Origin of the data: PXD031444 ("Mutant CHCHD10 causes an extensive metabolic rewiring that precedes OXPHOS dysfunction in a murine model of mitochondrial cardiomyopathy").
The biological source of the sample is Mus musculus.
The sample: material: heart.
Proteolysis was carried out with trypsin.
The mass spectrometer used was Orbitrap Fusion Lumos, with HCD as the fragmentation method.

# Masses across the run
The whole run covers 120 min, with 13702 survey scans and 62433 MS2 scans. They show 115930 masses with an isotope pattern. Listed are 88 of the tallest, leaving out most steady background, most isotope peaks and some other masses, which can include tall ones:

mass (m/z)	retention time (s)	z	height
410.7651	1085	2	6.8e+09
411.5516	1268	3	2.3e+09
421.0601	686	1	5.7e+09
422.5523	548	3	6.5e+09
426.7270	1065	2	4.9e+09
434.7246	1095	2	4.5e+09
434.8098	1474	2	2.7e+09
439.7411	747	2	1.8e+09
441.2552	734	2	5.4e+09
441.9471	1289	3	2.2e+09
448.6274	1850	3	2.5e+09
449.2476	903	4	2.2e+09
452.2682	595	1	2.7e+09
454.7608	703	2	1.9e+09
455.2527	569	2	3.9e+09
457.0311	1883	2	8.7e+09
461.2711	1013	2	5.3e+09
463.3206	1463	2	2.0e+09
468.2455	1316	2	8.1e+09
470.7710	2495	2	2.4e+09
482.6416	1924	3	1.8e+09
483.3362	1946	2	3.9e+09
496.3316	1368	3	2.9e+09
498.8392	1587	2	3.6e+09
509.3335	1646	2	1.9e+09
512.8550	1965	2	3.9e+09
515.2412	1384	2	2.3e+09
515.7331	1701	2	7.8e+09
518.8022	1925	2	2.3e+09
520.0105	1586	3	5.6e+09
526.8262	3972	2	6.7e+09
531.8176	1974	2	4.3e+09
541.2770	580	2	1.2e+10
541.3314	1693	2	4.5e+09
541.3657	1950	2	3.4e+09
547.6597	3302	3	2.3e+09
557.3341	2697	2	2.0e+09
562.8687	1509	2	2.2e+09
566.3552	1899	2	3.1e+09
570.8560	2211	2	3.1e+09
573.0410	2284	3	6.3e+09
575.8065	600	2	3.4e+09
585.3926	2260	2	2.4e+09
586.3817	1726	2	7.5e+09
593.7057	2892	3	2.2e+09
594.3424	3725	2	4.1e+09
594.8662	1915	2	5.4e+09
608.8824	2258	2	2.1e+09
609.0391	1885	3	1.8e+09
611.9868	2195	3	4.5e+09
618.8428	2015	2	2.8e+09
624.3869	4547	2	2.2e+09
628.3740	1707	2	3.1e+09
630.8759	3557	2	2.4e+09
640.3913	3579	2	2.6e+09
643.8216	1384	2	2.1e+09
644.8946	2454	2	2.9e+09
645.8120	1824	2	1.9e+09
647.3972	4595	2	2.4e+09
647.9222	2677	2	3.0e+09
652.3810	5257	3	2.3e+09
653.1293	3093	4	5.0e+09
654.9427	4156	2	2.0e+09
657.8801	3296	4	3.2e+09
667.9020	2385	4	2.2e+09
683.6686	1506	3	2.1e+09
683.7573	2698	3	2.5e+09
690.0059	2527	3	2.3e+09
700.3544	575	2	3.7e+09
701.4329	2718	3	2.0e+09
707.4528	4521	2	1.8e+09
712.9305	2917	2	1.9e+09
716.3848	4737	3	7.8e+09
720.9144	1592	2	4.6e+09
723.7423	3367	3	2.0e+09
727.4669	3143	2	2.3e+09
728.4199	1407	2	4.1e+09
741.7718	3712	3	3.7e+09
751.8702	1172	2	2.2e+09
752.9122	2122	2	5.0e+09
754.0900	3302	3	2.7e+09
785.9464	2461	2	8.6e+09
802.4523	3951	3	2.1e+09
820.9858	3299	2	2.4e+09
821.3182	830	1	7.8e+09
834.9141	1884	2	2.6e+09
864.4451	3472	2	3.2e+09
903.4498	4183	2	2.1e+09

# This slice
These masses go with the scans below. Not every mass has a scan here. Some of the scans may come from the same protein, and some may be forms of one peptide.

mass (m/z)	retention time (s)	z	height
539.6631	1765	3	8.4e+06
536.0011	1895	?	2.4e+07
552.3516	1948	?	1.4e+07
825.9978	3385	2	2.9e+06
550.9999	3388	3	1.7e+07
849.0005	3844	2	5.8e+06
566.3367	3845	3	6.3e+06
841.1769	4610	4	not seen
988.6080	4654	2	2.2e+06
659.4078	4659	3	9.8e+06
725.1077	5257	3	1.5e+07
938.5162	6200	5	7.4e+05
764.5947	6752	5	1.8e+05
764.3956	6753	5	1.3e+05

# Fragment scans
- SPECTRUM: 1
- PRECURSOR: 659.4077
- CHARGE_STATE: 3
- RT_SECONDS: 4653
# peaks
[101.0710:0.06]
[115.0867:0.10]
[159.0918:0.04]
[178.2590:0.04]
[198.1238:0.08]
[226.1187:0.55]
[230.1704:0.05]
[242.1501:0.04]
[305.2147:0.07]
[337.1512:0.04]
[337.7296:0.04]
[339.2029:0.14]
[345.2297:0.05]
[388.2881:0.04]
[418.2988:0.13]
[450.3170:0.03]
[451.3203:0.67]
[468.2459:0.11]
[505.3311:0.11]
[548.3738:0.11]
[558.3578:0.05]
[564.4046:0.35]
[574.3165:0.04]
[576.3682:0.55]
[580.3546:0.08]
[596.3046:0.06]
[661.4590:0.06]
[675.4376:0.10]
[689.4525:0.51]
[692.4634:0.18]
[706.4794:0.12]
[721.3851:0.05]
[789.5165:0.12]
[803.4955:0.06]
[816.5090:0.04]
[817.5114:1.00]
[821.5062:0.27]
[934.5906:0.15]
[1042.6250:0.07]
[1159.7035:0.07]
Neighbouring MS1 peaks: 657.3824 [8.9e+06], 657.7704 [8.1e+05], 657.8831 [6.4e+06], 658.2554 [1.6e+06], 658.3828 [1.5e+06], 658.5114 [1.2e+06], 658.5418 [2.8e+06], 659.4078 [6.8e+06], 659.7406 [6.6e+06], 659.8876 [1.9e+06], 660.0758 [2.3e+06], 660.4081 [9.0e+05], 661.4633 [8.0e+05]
Possible sequences:
1) (tmtpro)-LSALQPQIEQLK(tmtpro) (0.99)
Protein: Dystrophin (Dmd, P11531)
Ion assignments: 451.3203 (y1+); 564.4046 (y2+); 692.4634 (y3+); 821.5062 (y4+); 934.5906 (y5+); 1159.7035 (y7+); 580.3546 (y7++); 418.2988 (b1+); 505.3311 (b2+); 576.3682 (b3+); 689.4525 (b4+); 817.5114 (b5+); 1042.6250 (b7+); 675.4376 (y3-NH3+); 803.4955 (y4-H2O+); 558.3578 (b3-H2O+); 548.3738 (a3+); 661.4590 (a4+); 789.5165 (a5+); 198.1238 (int. QP-CO); 226.1187 (int. QP); 242.1501 (int. LQ); 339.2029 (int. LQP); 468.2459 (int. PQIE); 596.3046 (int. PQIEQ); 101.0710 (imm Q); 305.2147 (intact tag)

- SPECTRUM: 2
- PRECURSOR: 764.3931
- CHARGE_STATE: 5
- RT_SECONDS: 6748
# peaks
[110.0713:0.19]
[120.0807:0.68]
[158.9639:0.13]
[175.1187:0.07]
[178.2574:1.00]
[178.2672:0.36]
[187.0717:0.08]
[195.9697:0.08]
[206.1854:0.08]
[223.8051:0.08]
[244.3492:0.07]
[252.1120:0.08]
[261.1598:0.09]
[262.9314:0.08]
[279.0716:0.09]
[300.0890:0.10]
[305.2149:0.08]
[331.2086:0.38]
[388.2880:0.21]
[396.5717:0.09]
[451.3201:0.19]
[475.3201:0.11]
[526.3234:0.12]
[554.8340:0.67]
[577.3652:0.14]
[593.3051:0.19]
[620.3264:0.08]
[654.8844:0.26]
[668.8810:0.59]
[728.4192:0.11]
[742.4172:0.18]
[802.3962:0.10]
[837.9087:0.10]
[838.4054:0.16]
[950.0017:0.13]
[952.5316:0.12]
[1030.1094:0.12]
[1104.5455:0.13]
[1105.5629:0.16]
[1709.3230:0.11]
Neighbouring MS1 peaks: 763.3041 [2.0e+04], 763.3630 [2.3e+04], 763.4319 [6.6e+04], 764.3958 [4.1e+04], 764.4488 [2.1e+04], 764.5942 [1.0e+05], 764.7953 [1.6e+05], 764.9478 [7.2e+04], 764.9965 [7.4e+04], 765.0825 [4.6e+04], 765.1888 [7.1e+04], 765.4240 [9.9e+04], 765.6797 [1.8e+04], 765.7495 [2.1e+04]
Possible sequences:
1) (tmtpro)-EK(tmtpro)GQGPMFLDADFVAFTNHFNHIFDGVR (0.90)
Protein: Dystrophin (Dmd, P11531)
Ion assignments: 175.1187 (y1+); 331.2086 (y3+); 593.3051 (y5+); 802.3962 (y13++); 837.9087 (y14++); 526.3234 (b4++); 554.8340 (b5++); 668.8810 (b7++); 742.4172 (b8++); 187.0717 (int. DA); 261.1598 (int. FL); 110.0713 (imm H); 120.0807 (imm F); 305.2149 (intact tag); 838.4054 (y14++ isotope)

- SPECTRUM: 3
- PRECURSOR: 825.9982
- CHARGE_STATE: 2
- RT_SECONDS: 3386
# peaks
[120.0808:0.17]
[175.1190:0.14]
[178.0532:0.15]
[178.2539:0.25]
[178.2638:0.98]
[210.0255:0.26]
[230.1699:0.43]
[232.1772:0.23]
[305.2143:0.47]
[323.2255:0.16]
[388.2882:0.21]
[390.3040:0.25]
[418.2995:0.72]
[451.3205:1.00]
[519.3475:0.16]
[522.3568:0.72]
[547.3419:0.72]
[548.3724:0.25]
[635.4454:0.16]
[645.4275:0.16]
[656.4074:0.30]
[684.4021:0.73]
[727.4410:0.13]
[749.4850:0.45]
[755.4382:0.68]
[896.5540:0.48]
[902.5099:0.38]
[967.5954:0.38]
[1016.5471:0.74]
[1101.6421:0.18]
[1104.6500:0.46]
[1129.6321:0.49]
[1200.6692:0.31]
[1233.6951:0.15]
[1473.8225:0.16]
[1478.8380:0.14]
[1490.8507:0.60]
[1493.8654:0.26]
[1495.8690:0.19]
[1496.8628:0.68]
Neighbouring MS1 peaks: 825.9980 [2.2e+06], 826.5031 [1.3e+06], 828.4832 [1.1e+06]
Possible sequences:
1) (tmtpro)-LEHAFNIAK(tmtpro) (0.99)
Protein: Dystrophin (Dmd, P11531)
Ion assignments: 451.3205 (y1+); 522.3568 (y2+); 635.4454 (y3+); 749.4850 (y4+); 896.5540 (y5+); 967.5954 (y6+); 1104.6500 (y7+); 1233.6951 (y8+); 418.2995 (b1+); 547.3419 (b2+); 684.4021 (b3+); 755.4382 (b4+); 902.5099 (b5+); 1016.5471 (b6+); 1129.6321 (b7+); 1200.6692 (b8+); 390.3040 (a1+); 519.3475 (a2+); 656.4074 (a3+); 727.4410 (a4+); 1101.6421 (a7+); 120.0808 (imm F); 305.2143 (intact tag)

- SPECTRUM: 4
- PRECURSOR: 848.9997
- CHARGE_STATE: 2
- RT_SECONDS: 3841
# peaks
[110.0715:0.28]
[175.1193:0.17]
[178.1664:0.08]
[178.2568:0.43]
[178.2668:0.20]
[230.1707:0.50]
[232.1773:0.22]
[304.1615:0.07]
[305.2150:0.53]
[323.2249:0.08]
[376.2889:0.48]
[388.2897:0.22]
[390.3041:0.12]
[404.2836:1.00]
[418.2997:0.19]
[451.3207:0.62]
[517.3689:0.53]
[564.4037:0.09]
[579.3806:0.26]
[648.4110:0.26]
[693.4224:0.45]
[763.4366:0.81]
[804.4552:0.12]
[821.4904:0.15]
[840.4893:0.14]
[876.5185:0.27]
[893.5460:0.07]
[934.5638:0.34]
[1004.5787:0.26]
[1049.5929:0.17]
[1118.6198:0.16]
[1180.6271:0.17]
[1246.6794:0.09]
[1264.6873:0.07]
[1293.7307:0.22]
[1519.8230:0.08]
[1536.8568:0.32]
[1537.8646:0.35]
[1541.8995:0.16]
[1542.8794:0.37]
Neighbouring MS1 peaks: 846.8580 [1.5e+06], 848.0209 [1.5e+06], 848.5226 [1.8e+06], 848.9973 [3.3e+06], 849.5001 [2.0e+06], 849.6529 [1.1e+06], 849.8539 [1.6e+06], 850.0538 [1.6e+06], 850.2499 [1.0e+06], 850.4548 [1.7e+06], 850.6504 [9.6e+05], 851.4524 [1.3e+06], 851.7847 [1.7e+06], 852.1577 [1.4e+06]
Possible sequences:
1) (tmtpro)-VLMDLQNQK(tmtpro) (0.99)
Protein: Dystrophin (Dmd, P11531)
Ion assignments: 451.3207 (y1+); 579.3806 (y2+); 693.4224 (y3+); 821.4904 (y4+); 934.5638 (y5+); 1049.5929 (y6+); 1180.6271 (y7+); 1293.7307 (y8+); 404.2836 (b1+); 517.3689 (b2+); 648.4110 (b3+); 763.4366 (b4+); 876.5185 (b5+); 1004.5787 (b6+); 1118.6198 (b7+); 1246.6794 (b8+); 804.4552 (y4-NH3+); 376.2889 (a1+); 840.4893 (parent-NH3++); 305.2150 (intact tag)

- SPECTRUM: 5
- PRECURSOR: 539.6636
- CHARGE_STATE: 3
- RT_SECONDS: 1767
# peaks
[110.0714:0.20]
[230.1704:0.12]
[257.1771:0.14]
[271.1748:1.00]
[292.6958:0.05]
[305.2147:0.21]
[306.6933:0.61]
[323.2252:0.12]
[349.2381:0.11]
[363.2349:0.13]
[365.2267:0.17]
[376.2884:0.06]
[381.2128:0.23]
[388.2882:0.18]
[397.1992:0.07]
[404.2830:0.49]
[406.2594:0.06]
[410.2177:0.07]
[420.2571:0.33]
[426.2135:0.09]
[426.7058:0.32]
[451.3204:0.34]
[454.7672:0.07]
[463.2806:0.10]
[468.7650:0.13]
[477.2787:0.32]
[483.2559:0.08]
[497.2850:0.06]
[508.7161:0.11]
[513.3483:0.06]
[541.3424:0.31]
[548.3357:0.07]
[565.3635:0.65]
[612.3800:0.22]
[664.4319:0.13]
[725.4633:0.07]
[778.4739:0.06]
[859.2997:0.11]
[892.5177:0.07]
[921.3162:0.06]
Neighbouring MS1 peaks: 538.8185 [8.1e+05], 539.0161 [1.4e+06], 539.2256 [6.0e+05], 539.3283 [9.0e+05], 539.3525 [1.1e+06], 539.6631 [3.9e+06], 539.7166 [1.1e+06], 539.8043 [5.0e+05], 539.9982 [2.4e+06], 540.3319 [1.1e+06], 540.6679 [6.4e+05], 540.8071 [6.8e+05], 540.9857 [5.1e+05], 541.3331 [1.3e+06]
Possible sequences:
1) (tmtpro)-VHALNNVNK(tmtpro) (0.99)
Protein: Dystrophin (Dmd, P11531)
Ion assignments: 451.3204 (y1+); 565.3635 (y2+); 664.4319 (y3+); 778.4739 (y4+); 892.5177 (y5+); 404.2830 (b1+); 541.3424 (b2+); 271.1748 (b2++); 612.3800 (b3+); 306.6933 (b3++); 725.4633 (b4+); 363.2349 (b4++); 420.2571 (b5++); 477.2787 (b6++); 548.3357 (y2-NH3+); 468.7650 (b6-NH3++); 376.2884 (a1+); 513.3483 (a2+); 110.0714 (imm H); 305.2147 (intact tag)

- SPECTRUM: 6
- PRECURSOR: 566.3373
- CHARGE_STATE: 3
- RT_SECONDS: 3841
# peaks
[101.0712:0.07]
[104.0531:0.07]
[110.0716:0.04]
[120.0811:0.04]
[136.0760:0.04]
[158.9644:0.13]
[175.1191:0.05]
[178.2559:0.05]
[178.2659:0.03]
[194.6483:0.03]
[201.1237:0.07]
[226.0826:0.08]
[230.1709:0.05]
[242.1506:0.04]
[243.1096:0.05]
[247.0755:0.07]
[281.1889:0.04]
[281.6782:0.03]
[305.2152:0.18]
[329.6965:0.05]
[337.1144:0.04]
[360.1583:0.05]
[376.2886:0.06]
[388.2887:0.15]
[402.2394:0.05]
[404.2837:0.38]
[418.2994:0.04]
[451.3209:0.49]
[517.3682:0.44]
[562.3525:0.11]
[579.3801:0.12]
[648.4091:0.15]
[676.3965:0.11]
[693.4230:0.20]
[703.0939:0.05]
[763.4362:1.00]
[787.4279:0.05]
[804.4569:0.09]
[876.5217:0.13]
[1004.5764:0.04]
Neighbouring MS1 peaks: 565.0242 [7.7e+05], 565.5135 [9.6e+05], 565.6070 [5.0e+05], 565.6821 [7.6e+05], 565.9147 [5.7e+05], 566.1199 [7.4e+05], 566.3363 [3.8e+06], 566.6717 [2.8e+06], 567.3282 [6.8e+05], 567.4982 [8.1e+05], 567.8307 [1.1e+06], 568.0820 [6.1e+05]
Same neutral mass as scan 4, at another charge and at about the same time. The peaks in common include that scan's b2+, b3+, b4+, b5+, b6+, y1+, y2+ and y3+.
Possible sequences:
1) (tmtpro)-VLMDLQNQK(tmtpro) (0.99)
Protein: Dystrophin (Dmd, P11531)
Ion assignments: 451.3209 (y1+); 579.3801 (y2+); 693.4230 (y3+); 404.2837 (b1+); 517.3682 (b2+); 648.4091 (b3+); 763.4362 (b4+); 876.5217 (b5+); 1004.5764 (b6+); 562.3525 (y2-NH3+); 281.6782 (y2-NH3++); 676.3965 (y3-NH3+); 804.4569 (y4-NH3+); 376.2886 (a1+); 242.1506 (int. LQ); 243.1096 (int. QN); 247.0755 (int. MD); 360.1583 (int. LMD); 101.0712 (imm Q); 104.0531 (imm M); 305.2152 (intact tag)

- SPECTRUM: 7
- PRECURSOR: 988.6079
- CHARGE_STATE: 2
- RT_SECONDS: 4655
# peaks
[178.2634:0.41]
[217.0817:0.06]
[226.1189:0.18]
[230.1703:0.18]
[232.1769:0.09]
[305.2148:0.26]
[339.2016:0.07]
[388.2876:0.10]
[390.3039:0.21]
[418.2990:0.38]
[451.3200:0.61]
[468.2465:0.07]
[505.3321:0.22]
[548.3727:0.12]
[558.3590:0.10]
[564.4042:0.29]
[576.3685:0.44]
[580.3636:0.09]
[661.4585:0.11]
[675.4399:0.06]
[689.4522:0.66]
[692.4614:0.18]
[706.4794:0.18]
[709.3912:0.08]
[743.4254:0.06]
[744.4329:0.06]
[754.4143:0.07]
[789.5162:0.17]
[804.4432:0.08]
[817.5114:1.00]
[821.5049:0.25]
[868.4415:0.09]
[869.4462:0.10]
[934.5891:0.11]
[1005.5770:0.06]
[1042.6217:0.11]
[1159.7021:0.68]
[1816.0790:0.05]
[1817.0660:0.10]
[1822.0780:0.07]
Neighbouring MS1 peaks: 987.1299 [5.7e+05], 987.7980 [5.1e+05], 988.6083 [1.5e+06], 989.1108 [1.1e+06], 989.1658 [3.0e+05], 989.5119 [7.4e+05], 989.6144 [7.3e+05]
The same neutral mass as scan 1, at another charge and at about the same time. The peaks in common include scan 1's b5+, b7+, y1+, y2+, y3+, y4+, y5+ and y7+.
Possible sequences:
1) (tmtpro)-LSALQPQIEQLK(tmtpro) (0.99)
Protein: Dystrophin (Dmd, P11531)
Ion assignments: 451.3200 (y1+); 564.4042 (y2+); 692.4614 (y3+); 821.5049 (y4+); 934.5891 (y5+); 1159.7021 (y7+); 418.2990 (b1+); 505.3321 (b2+); 576.3685 (b3+); 689.4522 (b4+); 817.5114 (b5+); 1042.6217 (b7+); 675.4399 (y3-NH3+); 558.3590 (b3-H2O+); 390.3039 (a1+); 548.3727 (a3+); 661.4585 (a4+); 789.5162 (a5+); 226.1189 (int. QP); 339.2016 (int. LQP); 468.2465 (int. PQIE); 709.3912 (int. PQIEQL); 305.2148 (intact tag)

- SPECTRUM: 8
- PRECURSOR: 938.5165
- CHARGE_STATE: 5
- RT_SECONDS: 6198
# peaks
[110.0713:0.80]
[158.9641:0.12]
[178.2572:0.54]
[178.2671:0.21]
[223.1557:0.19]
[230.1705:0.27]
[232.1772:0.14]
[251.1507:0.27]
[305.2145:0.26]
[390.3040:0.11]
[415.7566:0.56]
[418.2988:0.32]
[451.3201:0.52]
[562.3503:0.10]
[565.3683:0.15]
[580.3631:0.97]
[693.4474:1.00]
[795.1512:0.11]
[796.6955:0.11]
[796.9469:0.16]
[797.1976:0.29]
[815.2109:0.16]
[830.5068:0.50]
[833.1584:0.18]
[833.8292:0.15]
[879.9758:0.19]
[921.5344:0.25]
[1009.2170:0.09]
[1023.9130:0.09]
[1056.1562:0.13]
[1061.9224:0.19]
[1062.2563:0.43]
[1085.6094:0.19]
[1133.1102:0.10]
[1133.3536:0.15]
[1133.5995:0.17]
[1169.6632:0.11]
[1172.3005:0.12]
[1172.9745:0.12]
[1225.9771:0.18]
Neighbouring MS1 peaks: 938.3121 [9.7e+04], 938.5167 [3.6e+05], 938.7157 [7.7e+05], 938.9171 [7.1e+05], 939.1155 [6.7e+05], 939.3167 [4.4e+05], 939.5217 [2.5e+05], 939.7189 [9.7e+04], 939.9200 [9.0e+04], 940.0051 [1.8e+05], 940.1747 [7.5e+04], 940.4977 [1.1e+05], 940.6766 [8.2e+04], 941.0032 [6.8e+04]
Possible sequences:
1) (tmtpro)-IFLQDIK(tmtpro)K(tmtpro)PDRDDWESGLNAMEC(cam)ALHLEK(tmtpro) (0.90)
Protein: Ferritin heavy chain (Fth1, P09528)
Ion assignments: 451.3201 (y1+); 580.3631 (y2+); 693.4474 (y3+); 830.5068 (y4+); 415.7566 (y4++); 418.2988 (b1+); 565.3683 (b2+); 921.5344 (b5+); 1056.1562 (b10++); 833.1584 (b13+++); 1023.9130 (b18+++); 1061.9224 (b19+++); 1085.6094 (b20+++); 1172.3005 (b22+++); 562.3503 (y2-H2O+); 390.3040 (a1+); 223.1557 (int. LH-CO); 251.1507 (int. LH); 110.0713 (imm H); 305.2145 (intact tag); 1062.2563 (b19+++ isotope)

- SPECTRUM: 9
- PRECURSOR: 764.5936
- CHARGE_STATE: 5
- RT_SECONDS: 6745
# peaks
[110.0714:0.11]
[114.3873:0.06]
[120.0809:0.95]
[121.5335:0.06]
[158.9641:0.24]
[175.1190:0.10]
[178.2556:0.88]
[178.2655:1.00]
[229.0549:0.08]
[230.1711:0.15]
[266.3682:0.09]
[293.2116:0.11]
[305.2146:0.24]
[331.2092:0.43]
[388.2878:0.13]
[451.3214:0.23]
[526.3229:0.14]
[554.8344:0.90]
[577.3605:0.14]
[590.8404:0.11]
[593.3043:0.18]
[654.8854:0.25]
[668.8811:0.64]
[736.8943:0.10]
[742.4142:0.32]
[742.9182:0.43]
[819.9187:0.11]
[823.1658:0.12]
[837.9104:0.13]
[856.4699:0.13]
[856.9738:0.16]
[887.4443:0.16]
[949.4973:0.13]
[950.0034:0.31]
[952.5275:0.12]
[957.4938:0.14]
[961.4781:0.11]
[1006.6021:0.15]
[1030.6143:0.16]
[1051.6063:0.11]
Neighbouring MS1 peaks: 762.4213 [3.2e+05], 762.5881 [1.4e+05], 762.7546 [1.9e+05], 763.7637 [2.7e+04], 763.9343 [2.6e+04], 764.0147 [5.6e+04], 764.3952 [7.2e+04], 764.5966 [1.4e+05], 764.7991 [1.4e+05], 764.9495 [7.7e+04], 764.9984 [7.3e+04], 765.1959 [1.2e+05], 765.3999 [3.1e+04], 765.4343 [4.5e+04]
Possible sequences:
1) (tmtpro)-EK(tmtpro)GQGPMFLDADFVAFTNHFNHIFDGVR as its M+1 isotope (0.85)
Protein: Dystrophin (Dmd, P11531)
Ion assignments: 175.1190 (y1+); 331.2092 (y3+); 593.3043 (y5+); 957.4938 (y8+); 837.9104 (y14++); 887.4443 (y15++); 526.3229 (b4++); 554.8344 (b5++); 668.8811 (b7++); 742.4142 (b8++); 856.4699 (b10++); 949.4973 (b12++); 110.0714 (imm H); 120.0809 (imm F); 305.2146 (intact tag); 742.9182 (b8++ isotope); 856.9738 (b10++ isotope); 950.0034 (b12++ isotope)

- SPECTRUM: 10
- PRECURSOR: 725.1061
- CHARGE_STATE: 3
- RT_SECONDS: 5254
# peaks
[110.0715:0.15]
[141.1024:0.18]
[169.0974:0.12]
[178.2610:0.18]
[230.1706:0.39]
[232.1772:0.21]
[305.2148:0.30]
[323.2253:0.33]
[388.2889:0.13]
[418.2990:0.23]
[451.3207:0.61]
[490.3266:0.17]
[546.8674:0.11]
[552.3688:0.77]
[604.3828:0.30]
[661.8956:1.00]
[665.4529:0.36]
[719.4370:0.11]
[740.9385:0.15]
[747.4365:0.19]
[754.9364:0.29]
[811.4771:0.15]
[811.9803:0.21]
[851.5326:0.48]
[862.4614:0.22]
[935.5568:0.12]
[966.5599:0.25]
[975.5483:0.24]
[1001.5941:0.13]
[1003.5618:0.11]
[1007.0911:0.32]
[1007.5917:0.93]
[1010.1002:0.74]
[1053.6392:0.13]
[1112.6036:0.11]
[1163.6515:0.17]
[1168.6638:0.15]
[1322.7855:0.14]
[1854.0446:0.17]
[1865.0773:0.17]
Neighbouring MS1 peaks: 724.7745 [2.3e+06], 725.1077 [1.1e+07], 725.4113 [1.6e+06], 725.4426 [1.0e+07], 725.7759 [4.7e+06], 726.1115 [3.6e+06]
Possible sequences:
1) (tmtpro)-LK(tmtpro)ELDDWLTK(tmtpro) (0.99)
Protein: Dystrophin (Dmd, P11531)
Ion assignments: 451.3207 (y1+); 552.3688 (y2+); 665.4529 (y3+); 851.5326 (y4+); 966.5599 (y5+); 418.2990 (b1+); 490.3266 (b3++); 546.8674 (b4++); 604.3828 (b5++); 1322.7855 (b6+); 661.8956 (b6++); 754.9364 (b7++); 811.4771 (b8++); 719.4370 (parent-NH3+++); 305.2148 (intact tag); 811.9803 (b8++ isotope)

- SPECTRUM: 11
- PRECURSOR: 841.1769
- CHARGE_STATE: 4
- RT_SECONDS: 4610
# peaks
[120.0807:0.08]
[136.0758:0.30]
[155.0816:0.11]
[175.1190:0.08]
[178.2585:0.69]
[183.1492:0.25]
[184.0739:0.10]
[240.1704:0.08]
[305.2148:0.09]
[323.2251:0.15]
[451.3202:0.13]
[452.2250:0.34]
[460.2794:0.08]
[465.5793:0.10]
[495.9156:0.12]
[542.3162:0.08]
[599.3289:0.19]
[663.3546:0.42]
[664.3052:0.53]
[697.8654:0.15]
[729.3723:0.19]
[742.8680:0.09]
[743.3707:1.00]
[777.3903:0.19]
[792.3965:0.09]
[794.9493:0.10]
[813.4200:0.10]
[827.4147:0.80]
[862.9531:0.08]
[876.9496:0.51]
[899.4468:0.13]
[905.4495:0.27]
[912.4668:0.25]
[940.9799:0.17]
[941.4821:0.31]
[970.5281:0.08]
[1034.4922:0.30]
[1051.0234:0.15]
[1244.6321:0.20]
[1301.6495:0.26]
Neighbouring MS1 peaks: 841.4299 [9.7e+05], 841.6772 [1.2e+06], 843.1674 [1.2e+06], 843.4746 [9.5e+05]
Possible sequences: unassigned

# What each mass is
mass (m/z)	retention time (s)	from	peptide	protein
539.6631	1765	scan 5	(tmtpro)-VHALNNVNK(tmtpro)	Dmd
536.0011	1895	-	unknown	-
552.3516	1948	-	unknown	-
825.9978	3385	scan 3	(tmtpro)-LEHAFNIAK(tmtpro)	Dmd
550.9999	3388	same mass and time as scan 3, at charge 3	(tmtpro)-LEHAFNIAK(tmtpro)	Dmd
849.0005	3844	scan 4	(tmtpro)-VLMDLQNQK(tmtpro)	Dmd
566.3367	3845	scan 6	(tmtpro)-VLMDLQNQK(tmtpro)	Dmd
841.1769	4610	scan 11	unknown	-
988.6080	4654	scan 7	(tmtpro)-LSALQPQIEQLK(tmtpro)	Dmd
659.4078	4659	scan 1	(tmtpro)-LSALQPQIEQLK(tmtpro)	Dmd
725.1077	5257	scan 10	(tmtpro)-LK(tmtpro)ELDDWLTK(tmtpro)	Dmd
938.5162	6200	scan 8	(tmtpro)-IFLQDIK(tmtpro)K(tmtpro)PDRDDWESGLNAMEC(cam)ALHLEK(tmtpro)	Fth1
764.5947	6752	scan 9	(tmtpro)-EK(tmtpro)GQGPMFLDADFVAFTNHFNHIFDGVR as its M+1 isotope	Dmd
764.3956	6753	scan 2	(tmtpro)-EK(tmtpro)GQGPMFLDADFVAFTNHFNHIFDGVR	Dmd

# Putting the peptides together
- Scans 1, 2, 3, 4, 5, 6, 7, 9 and 10: 6 peptides of Dystrophin (Dmd, P11531). These scans cover residues 71-79, 196-204, 450-468, 882-893 and 901-928 of its 3678 residues.